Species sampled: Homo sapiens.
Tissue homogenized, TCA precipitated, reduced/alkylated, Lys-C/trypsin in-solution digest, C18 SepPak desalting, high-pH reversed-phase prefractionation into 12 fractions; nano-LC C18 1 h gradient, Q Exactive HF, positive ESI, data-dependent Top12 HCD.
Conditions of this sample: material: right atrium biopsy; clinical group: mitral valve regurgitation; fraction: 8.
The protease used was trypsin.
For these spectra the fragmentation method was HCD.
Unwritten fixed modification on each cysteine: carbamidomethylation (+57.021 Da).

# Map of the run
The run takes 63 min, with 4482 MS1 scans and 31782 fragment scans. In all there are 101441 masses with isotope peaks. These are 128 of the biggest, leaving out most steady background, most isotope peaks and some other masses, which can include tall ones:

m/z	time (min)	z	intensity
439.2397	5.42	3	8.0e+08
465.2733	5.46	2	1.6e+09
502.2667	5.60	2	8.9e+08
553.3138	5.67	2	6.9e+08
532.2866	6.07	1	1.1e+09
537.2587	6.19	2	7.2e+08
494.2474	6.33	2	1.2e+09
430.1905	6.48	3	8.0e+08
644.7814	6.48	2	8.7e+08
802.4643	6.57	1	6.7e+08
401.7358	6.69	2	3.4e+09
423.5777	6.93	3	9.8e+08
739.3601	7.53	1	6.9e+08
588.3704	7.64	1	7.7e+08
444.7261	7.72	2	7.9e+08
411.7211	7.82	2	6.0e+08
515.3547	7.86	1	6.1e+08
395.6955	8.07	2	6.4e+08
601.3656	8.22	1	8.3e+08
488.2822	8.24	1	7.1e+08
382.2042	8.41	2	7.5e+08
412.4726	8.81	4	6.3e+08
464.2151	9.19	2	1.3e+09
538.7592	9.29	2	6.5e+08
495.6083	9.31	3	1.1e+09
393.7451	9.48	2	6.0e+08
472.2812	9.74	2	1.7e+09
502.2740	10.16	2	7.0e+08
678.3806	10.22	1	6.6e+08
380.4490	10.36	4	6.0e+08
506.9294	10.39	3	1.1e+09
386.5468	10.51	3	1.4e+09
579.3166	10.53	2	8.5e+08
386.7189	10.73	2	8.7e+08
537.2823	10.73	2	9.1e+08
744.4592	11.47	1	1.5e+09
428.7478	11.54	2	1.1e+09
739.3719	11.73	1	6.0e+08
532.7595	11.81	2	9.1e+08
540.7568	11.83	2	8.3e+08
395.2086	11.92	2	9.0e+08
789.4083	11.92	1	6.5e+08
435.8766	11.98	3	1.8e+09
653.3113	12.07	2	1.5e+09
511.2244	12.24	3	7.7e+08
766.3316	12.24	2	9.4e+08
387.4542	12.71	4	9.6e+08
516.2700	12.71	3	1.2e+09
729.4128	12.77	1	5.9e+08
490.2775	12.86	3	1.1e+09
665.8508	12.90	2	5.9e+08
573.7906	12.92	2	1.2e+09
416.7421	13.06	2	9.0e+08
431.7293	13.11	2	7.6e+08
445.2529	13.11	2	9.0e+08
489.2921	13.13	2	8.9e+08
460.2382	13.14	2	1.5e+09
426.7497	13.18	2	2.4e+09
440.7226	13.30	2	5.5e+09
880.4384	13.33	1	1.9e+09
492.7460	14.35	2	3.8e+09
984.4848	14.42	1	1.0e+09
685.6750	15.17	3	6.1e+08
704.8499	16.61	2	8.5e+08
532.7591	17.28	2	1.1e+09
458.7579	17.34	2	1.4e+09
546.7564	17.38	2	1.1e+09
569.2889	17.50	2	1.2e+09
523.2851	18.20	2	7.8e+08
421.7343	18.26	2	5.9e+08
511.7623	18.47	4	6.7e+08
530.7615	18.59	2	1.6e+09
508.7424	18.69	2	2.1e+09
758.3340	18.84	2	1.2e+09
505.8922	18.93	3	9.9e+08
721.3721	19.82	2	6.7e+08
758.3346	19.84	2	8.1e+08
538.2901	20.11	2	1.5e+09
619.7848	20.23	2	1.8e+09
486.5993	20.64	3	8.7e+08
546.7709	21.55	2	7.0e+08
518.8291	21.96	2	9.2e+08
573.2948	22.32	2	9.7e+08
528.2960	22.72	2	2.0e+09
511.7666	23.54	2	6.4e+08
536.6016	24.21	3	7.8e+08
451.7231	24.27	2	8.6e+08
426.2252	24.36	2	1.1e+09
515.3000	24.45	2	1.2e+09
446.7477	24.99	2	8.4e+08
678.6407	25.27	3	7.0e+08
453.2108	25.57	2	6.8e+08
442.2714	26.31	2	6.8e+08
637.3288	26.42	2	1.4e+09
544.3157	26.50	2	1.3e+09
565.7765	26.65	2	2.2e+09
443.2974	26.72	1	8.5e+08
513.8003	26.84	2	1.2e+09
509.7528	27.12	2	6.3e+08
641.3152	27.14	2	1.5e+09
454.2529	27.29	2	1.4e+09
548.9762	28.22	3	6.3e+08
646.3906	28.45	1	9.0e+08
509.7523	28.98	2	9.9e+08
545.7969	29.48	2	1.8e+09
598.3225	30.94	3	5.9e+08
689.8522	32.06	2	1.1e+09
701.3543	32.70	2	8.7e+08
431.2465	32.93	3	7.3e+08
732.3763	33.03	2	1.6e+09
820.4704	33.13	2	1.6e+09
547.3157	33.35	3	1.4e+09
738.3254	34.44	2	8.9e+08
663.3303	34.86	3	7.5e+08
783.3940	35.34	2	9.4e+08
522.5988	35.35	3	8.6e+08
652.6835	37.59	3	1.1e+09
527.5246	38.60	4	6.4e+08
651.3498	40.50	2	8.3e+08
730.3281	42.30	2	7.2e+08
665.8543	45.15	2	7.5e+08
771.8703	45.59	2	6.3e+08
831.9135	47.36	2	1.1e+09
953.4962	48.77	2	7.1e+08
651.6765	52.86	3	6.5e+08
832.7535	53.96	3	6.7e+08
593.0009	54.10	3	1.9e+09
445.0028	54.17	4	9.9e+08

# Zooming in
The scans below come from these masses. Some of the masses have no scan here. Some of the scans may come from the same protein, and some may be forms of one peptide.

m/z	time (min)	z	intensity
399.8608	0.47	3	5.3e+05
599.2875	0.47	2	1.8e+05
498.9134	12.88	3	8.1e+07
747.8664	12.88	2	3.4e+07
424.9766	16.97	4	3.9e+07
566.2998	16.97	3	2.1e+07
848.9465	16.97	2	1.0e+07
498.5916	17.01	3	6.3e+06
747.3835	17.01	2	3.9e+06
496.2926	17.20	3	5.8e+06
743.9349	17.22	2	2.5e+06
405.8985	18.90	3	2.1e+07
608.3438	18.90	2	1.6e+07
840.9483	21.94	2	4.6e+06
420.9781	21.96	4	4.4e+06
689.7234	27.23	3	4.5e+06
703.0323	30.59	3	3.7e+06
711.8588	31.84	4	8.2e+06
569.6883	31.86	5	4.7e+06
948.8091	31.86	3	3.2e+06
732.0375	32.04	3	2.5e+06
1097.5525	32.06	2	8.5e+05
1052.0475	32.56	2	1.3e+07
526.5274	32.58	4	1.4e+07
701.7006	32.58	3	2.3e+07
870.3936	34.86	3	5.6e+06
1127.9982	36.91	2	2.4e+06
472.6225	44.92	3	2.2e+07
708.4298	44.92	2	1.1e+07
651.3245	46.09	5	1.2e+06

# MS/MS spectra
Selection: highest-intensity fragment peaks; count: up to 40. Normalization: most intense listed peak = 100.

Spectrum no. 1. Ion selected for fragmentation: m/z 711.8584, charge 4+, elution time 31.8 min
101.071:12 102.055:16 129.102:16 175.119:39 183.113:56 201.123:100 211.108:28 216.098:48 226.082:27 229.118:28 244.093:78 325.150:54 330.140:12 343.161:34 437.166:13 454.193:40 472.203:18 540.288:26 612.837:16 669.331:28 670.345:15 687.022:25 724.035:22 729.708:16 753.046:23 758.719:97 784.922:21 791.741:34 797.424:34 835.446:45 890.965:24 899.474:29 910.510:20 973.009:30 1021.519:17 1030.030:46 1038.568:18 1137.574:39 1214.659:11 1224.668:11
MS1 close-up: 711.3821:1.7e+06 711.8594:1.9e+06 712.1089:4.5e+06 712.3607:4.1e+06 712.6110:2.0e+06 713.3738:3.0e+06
Top hit: EVNEVSQNFQTTKDSVQLKEHLDR (99%)
Explained peaks: immonium Q at 101.071; a1 at 102.055; y1 at 175.119; a2 at 201.123; b2-H2O at 211.108; int(SQ) at 216.098; int(NE-H2O) at 226.082; b2 at 229.118; int(NE) at 244.093; b3-H2O at 325.150; int(SQN) at 330.140; b3 at 343.161; b4-H2O at 454.193; b4 at 472.203; y4 at 540.288; y10++ at 612.837; y5 at 669.331; y11++ at 670.345; y17+++ at 687.022; y18+++ at 729.708; y19+++ at 758.719; y13++ at 784.922; y20+++ at 791.741; y6 at 797.424; y14++ at 835.446; y15-NH3++ at 890.965; y15++ at 899.474; y7 at 910.510; y16++ at 973.009; y17-NH3++ at 1021.519; y17++ at 1030.030; y8 at 1038.568; y19++ at 1137.574; y10 at 1224.668

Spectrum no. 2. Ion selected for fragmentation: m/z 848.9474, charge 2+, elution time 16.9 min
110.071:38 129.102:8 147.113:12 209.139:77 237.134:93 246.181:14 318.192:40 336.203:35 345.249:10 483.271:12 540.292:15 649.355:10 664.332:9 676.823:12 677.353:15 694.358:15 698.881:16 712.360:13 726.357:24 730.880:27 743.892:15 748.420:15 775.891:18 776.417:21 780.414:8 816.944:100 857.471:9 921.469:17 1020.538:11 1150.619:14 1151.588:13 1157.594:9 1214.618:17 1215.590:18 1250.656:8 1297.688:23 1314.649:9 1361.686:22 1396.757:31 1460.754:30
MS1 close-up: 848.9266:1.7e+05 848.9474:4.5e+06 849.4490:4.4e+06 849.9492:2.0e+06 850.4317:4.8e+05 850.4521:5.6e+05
Top hit: HVVFGHVKEGM[Oxidation]DVVK (99%)
Explained peaks: immonium H at 110.071; y1-H2O at 129.102; y1 at 147.113; a2 at 209.139; b2 at 237.134; y2 at 246.181; b3-H2O at 318.192; b3 at 336.203; y3 at 345.249; b4 at 483.271; b5 at 540.292; a6 at 649.355; y6 at 664.332; b12++ at 676.823; b6 at 677.353; y13-CH4SO++ at 698.881; b13++ at 726.357; y13++ at 730.880; a7 at 748.420; b14++ at 775.891; b7 at 776.417; y14++ at 780.414; parent-CH4SO++ at 816.944; y8-CH4SO at 857.471; y8 at 921.469; y9 at 1020.538; y11-CH4SO at 1150.619; y10 at 1157.594; y11 at 1214.618; y12-CH4SO at 1297.688; y12 at 1361.686; y13-CH4SO at 1396.757; y13 at 1460.754

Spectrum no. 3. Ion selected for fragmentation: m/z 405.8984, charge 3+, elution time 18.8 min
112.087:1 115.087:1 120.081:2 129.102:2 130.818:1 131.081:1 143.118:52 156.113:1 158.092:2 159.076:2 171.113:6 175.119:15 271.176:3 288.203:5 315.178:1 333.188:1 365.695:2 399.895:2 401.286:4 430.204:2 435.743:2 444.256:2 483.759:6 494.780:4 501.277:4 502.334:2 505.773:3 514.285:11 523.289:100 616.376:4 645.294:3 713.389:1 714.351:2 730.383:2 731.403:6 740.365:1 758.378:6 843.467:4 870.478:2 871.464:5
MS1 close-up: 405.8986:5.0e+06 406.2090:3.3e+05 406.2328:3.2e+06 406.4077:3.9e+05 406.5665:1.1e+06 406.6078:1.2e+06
Top hit: GLGTRDNTLIR (99%)
Explained peaks: immonium R-NH3 at 112.087; int(GT-CO) at 131.081; a2 at 143.118; y1-NH3 at 158.092; int(GT) at 159.076; b2 at 171.113; y1 at 175.119; y2-NH3 at 271.176; y2 at 288.203; int(GTR) at 315.178; parent-H2O+++ at 399.895; y3 at 401.286; int(GTRD) at 430.204; y7-NH3++ at 435.743; y7++ at 444.256; y8++ at 494.780; y4 at 502.334; y9-H2O++ at 514.285; y9++ at 523.289; y5 at 616.376; y6-H2O at 713.389; b7 at 714.351; y6 at 731.403; y7-NH3 at 870.478

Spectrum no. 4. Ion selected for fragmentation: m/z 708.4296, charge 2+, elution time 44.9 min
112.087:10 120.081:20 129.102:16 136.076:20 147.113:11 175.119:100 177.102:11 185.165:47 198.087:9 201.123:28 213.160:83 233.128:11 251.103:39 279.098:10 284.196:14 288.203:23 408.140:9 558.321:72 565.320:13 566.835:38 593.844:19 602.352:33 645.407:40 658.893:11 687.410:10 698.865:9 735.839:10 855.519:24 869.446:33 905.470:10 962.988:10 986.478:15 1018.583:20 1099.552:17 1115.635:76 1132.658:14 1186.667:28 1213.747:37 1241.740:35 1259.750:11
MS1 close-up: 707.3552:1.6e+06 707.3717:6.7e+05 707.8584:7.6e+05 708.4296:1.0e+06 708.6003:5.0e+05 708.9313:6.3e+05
Top hit: VLAPYARPIFLR (99%)
Explained peaks: immonium R-NH3 at 112.087; immonium F at 120.081; immonium Y at 136.076; y1 at 175.119; a2 at 185.165; b2 at 213.160; b3 at 284.196; y2 at 288.203; y9-NH3++ at 558.321; y9++ at 566.835; y10-NH3++ at 593.844; y10++ at 602.352; y5 at 645.407; y11++ at 658.893; y7-NH3 at 855.519; y8-NH3 at 1018.583; y9-NH3 at 1115.635; y9 at 1132.658; y10-NH3 at 1186.667; a11 at 1213.747; b11 at 1241.740

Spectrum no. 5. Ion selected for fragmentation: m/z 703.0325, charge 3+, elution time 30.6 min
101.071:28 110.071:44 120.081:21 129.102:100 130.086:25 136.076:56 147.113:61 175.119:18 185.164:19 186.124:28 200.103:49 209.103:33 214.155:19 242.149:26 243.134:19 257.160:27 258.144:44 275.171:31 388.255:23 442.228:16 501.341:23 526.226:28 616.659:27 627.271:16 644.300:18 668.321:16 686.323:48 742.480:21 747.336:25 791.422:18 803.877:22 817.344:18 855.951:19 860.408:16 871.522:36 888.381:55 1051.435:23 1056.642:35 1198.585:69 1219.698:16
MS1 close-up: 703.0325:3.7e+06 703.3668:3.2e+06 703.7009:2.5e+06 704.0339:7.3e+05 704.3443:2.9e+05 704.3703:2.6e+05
Top hit: ASTHETW[Trp->Kynurenin]AYGKEQILLQK (90%)
Explained peaks: immonium Q at 101.071; immonium H at 110.071; y1-H2O at 129.102; y1-NH3 at 130.086; immonium Y at 136.076; y1 at 147.113; int(GK) at 186.124; int(QI-CO) at 214.155; int(QI) at 242.149; y2-H2O at 257.160; y2-NH3 at 258.144; y2 at 275.171; y3 at 388.255; y4 at 501.341; b5 at 526.226; y15+++ at 616.659; b6 at 627.271; y6 at 742.480; b13++ at 747.336; y13++ at 791.422; b14++ at 803.877; b7 at 817.344; y14++ at 855.951; b15++ at 860.408; y7 at 871.522; b8 at 888.381; b9 at 1051.435; y9 at 1056.642; y10 at 1219.698

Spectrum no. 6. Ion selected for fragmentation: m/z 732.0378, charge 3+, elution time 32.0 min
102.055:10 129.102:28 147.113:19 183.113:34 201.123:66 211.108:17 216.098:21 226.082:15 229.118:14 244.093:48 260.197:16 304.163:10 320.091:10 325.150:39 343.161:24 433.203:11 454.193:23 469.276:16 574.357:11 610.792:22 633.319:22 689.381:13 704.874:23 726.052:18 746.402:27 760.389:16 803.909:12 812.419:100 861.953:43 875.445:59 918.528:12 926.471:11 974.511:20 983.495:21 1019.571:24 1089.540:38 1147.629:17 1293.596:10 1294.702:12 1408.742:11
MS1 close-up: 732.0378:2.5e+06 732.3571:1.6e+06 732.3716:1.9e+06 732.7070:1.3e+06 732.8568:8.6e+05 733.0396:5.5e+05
Against scan 1, the neutral mass is about 650.31 Da lighter. Shared peaks include that scan's b2 and b3. Moved by the same mass, divided by the ion's charge: that scan's y6 to 147.113 (y1 here), y7 to 260.197 (y2 here), y10 to 574.357 (y5 here), y17++ to 704.874 (y12++ here), y19++ to 812.419 (y14++ here).
Top hit: EVNEVSQNFQTTKDSVQLK (99%)
Explained peaks: a1 at 102.055; y1-H2O at 129.102; y1 at 147.113; a2 at 201.123; b2-H2O at 211.108; int(SQ) at 216.098; int(NE-H2O) at 226.082; b2 at 229.118; int(NE) at 244.093; y2 at 260.197; b3-H2O at 325.150; b3 at 343.161; b4-H2O at 454.193; y5 at 574.357; y6 at 689.381; y12++ at 704.874; y13-NH3++ at 760.389; y14-NH3++ at 803.909; y14++ at 812.419; y15++ at 861.953; y8 at 918.528; y16++ at 926.471; y17++ at 983.495; y9 at 1019.571; y10 at 1147.629; y11 at 1294.702; y12 at 1408.742
Further peaks fit a co-eluting peptide: VAGM[Oxidation]DVELTVEER, charge 2, m/z 732.36; its peaks: y2 at 304.163; y3 at 433.203; y5 at 633.319; y6 at 746.402; y7 at 875.445; y8 at 974.511; y9 at 1089.540; y11 at 1293.596

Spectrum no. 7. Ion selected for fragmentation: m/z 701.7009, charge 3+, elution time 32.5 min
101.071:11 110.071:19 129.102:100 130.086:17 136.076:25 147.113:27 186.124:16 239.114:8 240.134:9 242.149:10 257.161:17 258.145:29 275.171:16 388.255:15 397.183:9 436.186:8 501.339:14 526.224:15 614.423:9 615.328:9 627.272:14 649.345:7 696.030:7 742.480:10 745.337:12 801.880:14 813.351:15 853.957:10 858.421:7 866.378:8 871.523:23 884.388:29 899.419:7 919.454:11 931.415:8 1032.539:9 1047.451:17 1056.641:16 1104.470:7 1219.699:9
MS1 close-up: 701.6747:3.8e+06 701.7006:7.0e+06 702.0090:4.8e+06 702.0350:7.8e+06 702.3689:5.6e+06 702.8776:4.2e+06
Against scan 5, this peptide measures about 3.99 Da lighter. Recurring here: scan 5's y1, y2, y3, y4, y6, y7, y9 and y10. Shifted by that mass, divided by the ion's charge: scan 5's b7 to 813.351, b8 to 884.388, b9 to 1047.451, b13++ to 745.337, b14++ to 801.880.
Top hit: ASTHETWAYGKEQILLQK (99%)
Explained peaks: immonium Q at 101.071; immonium H at 110.071; y1-H2O at 129.102; y1-NH3 at 130.086; immonium Y at 136.076; y1 at 147.113; int(GK) at 186.124; int(TH) at 239.114; int(QI) at 242.149; y2-H2O at 257.161; y2-NH3 at 258.145; y2 at 275.171; y3 at 388.255; b4 at 397.183; y4 at 501.339; b5 at 526.224; y5 at 614.423; y15+++ at 615.328; b6 at 627.272; parent-NH3+++ at 696.030; y6 at 742.480; b13++ at 745.337; b14++ at 801.880; b7 at 813.351; y14++ at 853.957; b15++ at 858.421; b8-H2O at 866.378; y7 at 871.523; b8 at 884.388; b9 at 1047.451; y9 at 1056.641; b10 at 1104.470; y10 at 1219.699

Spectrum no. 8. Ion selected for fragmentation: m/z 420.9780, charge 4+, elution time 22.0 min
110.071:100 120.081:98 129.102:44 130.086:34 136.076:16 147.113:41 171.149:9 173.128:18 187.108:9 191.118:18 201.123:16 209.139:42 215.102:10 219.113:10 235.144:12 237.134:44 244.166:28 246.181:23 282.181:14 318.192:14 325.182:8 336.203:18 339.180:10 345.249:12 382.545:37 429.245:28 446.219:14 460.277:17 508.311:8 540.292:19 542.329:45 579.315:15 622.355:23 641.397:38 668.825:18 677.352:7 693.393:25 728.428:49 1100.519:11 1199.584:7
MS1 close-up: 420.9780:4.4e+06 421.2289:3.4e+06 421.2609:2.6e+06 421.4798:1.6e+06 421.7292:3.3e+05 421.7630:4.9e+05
Compared with scan 2, this peptide measures about 16.00 Da lighter. Shared peaks include that scan's b2, b3, b5, b6, y1, y2 and y3. Shifted by that mass, divided by the ion's charge: scan 2's b12++ to 668.825.
Top hit: HVVFGHVKEGMDVVK (99%)
Explained peaks: immonium H at 110.071; immonium F at 120.081; y1-H2O at 129.102; y1-NH3 at 130.086; y1 at 147.113; y3++ at 173.128; int(DV-CO) at 187.108; a2 at 209.139; int(DV) at 215.102; b2 at 237.134; y2 at 246.181; b3-H2O at 318.192; b3 at 336.203; b6++ at 339.180; y3 at 345.249; b12+++ at 446.219; y4 at 460.277; b5 at 540.292; b12++ at 668.825; b6 at 677.352

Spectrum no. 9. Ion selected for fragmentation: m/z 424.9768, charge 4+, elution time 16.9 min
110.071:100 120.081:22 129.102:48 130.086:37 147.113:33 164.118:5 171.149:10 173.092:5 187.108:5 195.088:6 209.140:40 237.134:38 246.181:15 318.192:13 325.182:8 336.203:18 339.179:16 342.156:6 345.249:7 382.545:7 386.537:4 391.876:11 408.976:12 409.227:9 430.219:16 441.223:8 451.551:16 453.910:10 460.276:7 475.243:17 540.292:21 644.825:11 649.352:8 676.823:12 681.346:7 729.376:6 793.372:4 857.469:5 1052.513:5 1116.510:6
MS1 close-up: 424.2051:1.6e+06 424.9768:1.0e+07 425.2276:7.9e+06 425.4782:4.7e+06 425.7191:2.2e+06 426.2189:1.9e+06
The same neutral mass as scan 2, in a different charge state and at about the same time. Recurring here: scan 2's b2, b3, b5, b12++, y1, y2 and y3.
Top hit: HVVFGHVKEGM[Oxidation]DVVK (99%)
Explained peaks: immonium H at 110.071; immonium F at 120.081; y1-H2O at 129.102; y1-NH3 at 130.086; y1 at 147.113; int(GH) at 195.088; a2 at 209.140; b2 at 237.134; y2 at 246.181; b3-H2O at 318.192; b3 at 336.203; b6++ at 339.179; int(FGH) at 342.156; y3 at 345.249; y10+++ at 386.537; parent-CH4SO++++ at 408.976; parent-CH4SO++++ iso1 at 409.227; int(VFGH) at 441.223; b12+++ at 451.551; y4 at 460.276; b5 at 540.292; y12-CH4SO++ at 649.352; b12++ at 676.823; y12++ at 681.346; y7-CH4SO at 729.376; y7 at 793.372; y8-CH4SO at 857.469

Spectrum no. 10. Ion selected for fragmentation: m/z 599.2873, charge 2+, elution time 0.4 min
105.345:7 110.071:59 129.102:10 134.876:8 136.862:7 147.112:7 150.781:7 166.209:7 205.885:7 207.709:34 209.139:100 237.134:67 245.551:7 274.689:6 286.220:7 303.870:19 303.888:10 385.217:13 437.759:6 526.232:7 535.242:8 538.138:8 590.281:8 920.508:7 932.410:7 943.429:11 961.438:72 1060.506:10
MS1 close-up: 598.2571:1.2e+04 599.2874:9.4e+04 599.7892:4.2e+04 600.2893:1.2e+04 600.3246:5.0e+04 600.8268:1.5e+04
Top hit: HVSDDMKTHK (90%)
Explained peaks: immonium H at 110.071; y1-H2O at 129.102; y1 at 147.112; a2 at 209.139; b2 at 237.134; y3 at 385.217; b9++ at 526.232; parent-H2O++ at 590.281; y8-H2O at 943.429; y8 at 961.438; y9 at 1060.506

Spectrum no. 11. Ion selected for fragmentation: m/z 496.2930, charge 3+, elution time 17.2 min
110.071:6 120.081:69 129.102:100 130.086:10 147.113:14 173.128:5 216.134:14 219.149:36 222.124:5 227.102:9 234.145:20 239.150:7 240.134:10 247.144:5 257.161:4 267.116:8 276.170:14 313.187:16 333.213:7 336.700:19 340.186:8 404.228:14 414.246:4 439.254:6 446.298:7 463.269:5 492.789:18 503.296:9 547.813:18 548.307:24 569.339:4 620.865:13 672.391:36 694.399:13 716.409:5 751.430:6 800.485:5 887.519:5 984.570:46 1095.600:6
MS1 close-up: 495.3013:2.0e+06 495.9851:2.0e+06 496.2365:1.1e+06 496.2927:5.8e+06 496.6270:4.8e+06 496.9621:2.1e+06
Top hit: VFKQPSKPEIVSK (99%)
Explained peaks: immonium F at 120.081; y1-H2O at 129.102; y1-NH3 at 130.086; y1 at 147.113; y2-H2O at 216.134; a2 at 219.149; int(PE) at 227.102; y2 at 234.145; b2 at 247.144; int(KQ) at 257.161; int(FK) at 276.170; int(PSK) at 313.187; y3 at 333.213; y6++ at 336.700; int(PEI) at 340.186; int(FKQ) at 404.228; y11+++ at 414.246; int(PEIV) at 439.254; y4 at 446.298; y12+++ at 463.269; y9++ at 492.789; b4 at 503.296; y10-H2O++ at 547.813; y10-NH3++ at 548.307; y11++ at 620.865; y6 at 672.391; y12++ at 694.399; y7 at 800.485; y8 at 887.519; y9 at 984.570; y10-NH3 at 1095.600

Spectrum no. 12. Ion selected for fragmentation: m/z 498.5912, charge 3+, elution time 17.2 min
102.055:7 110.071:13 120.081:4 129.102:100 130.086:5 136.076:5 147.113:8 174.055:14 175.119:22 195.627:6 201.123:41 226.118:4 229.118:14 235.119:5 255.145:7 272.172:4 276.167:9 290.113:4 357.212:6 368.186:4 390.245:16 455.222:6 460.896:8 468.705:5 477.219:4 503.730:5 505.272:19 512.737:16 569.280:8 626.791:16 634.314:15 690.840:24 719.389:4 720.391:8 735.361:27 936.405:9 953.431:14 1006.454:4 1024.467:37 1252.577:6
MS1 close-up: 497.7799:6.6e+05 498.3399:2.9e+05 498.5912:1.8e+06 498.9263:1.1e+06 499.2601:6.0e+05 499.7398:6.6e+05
Top hit: IKDIAW[Dioxidation]TEDSKR (90%)
Explained peaks: immonium E at 102.055; y1 at 175.119; y3++ at 195.627; int(DI-CO) at 201.123; int(DI) at 229.118; int(AW[Dioxidation]) at 290.113; b3 at 357.212; y6++ at 368.186; y3 at 390.245; y11+++ at 460.896; y7-NH3++ at 468.705; y7++ at 477.219; y8-H2O++ at 503.730; y4 at 505.272; y8++ at 512.737; y9++ at 569.280; y10++ at 626.791; y5 at 634.314; y11++ at 690.840; y6 at 735.361; y7-NH3 at 936.405; y7 at 953.431; y8-H2O at 1006.454; y8 at 1024.467; y10 at 1252.577

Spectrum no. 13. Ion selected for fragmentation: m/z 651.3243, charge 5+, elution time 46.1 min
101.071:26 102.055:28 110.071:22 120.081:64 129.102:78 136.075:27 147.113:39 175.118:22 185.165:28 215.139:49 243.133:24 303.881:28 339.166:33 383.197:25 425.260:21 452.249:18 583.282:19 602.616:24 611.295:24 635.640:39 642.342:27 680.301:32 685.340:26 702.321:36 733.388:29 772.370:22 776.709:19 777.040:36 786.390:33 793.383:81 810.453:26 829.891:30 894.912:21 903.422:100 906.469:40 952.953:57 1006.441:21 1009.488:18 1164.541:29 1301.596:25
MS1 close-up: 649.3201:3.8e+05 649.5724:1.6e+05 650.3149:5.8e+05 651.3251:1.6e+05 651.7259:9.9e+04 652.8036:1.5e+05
Top hit: LEGDHQLIQEALVFDNKHTNYTMEHIR picked at isotope +1 (99%)
Explained peaks: immonium Q at 101.071; immonium E at 102.055; immonium H at 110.071; immonium F at 120.081; immonium Y at 136.075; y1 at 175.118; a2 at 215.139; b2 at 243.133; y3 at 425.260; y14+++ at 602.616; y15+++ at 635.640; b6 at 680.301; y5 at 685.340; y12++ at 772.370; y6 at 786.390; b7 at 793.383; y13++ at 829.891; y14-NH3++ at 894.912; y14++ at 903.422; b8 at 906.469; y15++ at 952.953; y16++ at 1009.488; y9 at 1164.541; y10 at 1301.596

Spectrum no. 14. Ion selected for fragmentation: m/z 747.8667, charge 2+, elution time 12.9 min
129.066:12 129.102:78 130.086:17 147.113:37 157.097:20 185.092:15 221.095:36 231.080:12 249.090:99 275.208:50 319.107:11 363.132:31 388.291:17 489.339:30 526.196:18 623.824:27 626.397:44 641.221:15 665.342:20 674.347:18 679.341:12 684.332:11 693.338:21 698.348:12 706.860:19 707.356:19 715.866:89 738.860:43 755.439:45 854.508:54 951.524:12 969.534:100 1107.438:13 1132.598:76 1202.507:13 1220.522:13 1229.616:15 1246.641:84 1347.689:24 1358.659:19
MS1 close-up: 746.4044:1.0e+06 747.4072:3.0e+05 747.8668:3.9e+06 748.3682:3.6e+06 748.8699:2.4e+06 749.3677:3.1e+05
Top hit: M[Oxidation]TNYDVEHTIKK (99%)
Explained peaks: y1-H2O at 129.102; y1-NH3 at 130.086; y1 at 147.113; b2-CH4SO at 185.092; a2 at 221.095; b2-H2O at 231.080; b2 at 249.090; y2 at 275.208; b3 at 363.132; y3 at 388.291; y4 at 489.339; b4 at 526.196; y10++ at 623.824; y5 at 626.397; b5 at 641.221; y11-H2O++ at 665.342; y11++ at 674.347; parent-CH4SO++ at 715.866; parent-H2O++ at 738.860; y6 at 755.439; y7 at 854.508; y8-H2O at 951.524; y8 at 969.534; b9 at 1107.438; y9 at 1132.598; b10-H2O at 1202.507; b10 at 1220.522; y10-NH3 at 1229.616; y10 at 1246.641; y11 at 1347.689

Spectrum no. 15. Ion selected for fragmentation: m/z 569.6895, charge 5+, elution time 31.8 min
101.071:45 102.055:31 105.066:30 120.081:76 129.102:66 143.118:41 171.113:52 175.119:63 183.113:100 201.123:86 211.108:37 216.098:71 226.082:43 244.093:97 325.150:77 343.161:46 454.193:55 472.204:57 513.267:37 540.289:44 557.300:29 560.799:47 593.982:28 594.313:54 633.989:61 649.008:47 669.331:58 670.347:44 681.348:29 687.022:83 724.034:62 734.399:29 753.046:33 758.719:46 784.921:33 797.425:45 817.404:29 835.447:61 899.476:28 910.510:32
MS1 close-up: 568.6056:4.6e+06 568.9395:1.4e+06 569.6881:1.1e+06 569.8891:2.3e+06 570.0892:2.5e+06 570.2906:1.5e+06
Same neutral mass as scan 1, at another charge and at about the same time. Recurring here: that scan's y6, y7, y11++, y13++, y14++, y15++, y17+++ and y19+++.
Top hit: EVNEVSQNFQTTKDSVQLKEHLDR (98%)
Explained peaks: immonium Q at 101.071; a1 at 102.055; immonium F at 120.081; y1 at 175.119; a2 at 201.123; b2-H2O at 211.108; int(SQ) at 216.098; int(NE-H2O) at 226.082; int(NE) at 244.093; b3-H2O at 325.150; b3 at 343.161; b4-H2O at 454.193; b4 at 472.204; y4 at 540.289; y14+++ at 557.300; y16+++ at 649.008; y5 at 669.331; y11++ at 670.347; y17+++ at 687.022; y12++ at 734.399; y19+++ at 758.719; y13++ at 784.921; y6 at 797.425; y14++ at 835.447; y15++ at 899.476; y7 at 910.510

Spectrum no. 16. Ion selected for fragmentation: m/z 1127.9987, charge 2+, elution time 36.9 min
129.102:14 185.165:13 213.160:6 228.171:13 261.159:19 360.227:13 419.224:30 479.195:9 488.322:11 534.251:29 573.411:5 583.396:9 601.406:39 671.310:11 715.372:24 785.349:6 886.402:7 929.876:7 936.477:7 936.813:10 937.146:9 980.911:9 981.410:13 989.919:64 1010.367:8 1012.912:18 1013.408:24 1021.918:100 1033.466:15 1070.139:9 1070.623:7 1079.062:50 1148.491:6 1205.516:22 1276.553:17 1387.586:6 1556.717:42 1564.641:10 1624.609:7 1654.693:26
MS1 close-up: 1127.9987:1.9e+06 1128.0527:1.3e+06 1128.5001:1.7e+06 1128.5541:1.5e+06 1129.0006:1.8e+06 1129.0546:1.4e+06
Top hit: VIPSFM[Oxidation]CQAGDFTNHN[Deamidated]GTGGK (98%)
Explained peaks: y1-H2O at 129.102; a2 at 185.165; b2 at 213.160; y5 at 419.224; int(PSFM[Oxidation]) at 479.195; y6 at 534.251; y7 at 671.310; y8 at 785.349; y9 at 886.402; y17++ at 929.876; y19-CH4SO++ at 989.919; y19-H2O++ at 1012.912; y19-NH3++ at 1013.408; y19++ at 1021.918; y10 at 1033.466; y11 at 1148.491; y12 at 1205.516; y13 at 1276.553; y14-NH3 at 1387.586; y15 at 1564.641

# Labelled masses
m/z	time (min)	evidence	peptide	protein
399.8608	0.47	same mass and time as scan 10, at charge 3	HVSDDMKTHK	CAP1
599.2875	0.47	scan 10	HVSDDMKTHK	CAP1
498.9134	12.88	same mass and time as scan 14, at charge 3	M[Oxidation]TNYDVEHTIKK	ANXA6
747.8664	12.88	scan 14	M[Oxidation]TNYDVEHTIKK	ANXA6
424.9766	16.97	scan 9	HVVFGHVKEGM[Oxidation]DVVK	PPIF
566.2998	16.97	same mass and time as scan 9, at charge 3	HVVFGHVKEGM[Oxidation]DVVK	PPIF
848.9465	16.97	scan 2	HVVFGHVKEGM[Oxidation]DVVK	PPIF
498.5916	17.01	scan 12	IKDIAW[Dioxidation]TEDSKR	WDR1
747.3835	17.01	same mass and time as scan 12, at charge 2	IKDIAW[Dioxidation]TEDSKR	WDR1
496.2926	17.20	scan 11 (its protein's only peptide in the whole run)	VFKQPSKPEIVSK	ALCAM (rests on one peptide)
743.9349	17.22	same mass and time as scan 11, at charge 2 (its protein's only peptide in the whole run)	VFKQPSKPEIVSK	ALCAM (rests on one peptide)
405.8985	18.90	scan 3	GLGTRDNTLIR	ANXA6
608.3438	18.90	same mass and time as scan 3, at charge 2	GLGTRDNTLIR	ANXA6
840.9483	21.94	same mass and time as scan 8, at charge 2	HVVFGHVKEGMDVVK	PPIF
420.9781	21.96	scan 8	HVVFGHVKEGMDVVK	PPIF
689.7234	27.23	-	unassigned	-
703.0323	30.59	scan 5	ASTHETW[Trp->Kynurenin]AYGKEQILLQK	ACTN2
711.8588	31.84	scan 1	EVNEVSQNFQTTKDSVQLKEHLDR	NIBAN1
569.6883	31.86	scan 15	EVNEVSQNFQTTKDSVQLKEHLDR	NIBAN1
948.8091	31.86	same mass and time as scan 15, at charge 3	EVNEVSQNFQTTKDSVQLKEHLDR	NIBAN1
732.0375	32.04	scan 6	EVNEVSQNFQTTKDSVQLK	NIBAN1
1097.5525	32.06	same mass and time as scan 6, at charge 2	EVNEVSQNFQTTKDSVQLK	NIBAN1
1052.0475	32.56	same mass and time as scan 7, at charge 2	ASTHETWAYGKEQILLQK	ACTN2
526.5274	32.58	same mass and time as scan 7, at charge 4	ASTHETWAYGKEQILLQK	ACTN2
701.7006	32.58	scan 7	ASTHETWAYGKEQILLQK	ACTN2
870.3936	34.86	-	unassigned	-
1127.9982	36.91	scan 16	VIPSFM[Oxidation]CQAGDFTNHN[Deamidated]GTGGK	PPIF
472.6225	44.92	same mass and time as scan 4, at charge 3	VLAPYARPIFLR	SLC27A1
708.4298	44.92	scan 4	VLAPYARPIFLR	SLC27A1
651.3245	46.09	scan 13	LEGDHQLIQEALVFDNKHTNYTMEHIR picked at isotope +1	ACTN2

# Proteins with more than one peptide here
- Scans 1, 6 and 15: 2 peptides of Protein Niban 1 (NIBAN1, Q9BZQ8). These scans cover residues 372-395 of its 928 residues.
- Scans 2, 8, 9 and 16: 2 peptides of Peptidyl-prolyl cis-trans isomerase F, mitochondrial (PPIF, P30405). These scans cover residues 98-118 and 168-182 of its 207 residues.
- Scans 3 and 14: 2 peptides of Annexin A6 (ANXA6, P08133). These scans cover residues 266-276 and 569-580 of its 673 residues.
- Scans 5, 7 and 13: 2 peptides of Alpha-actinin-2 (ACTN2, P35609). These scans cover residues 410-427 and 695-721 of its 894 residues.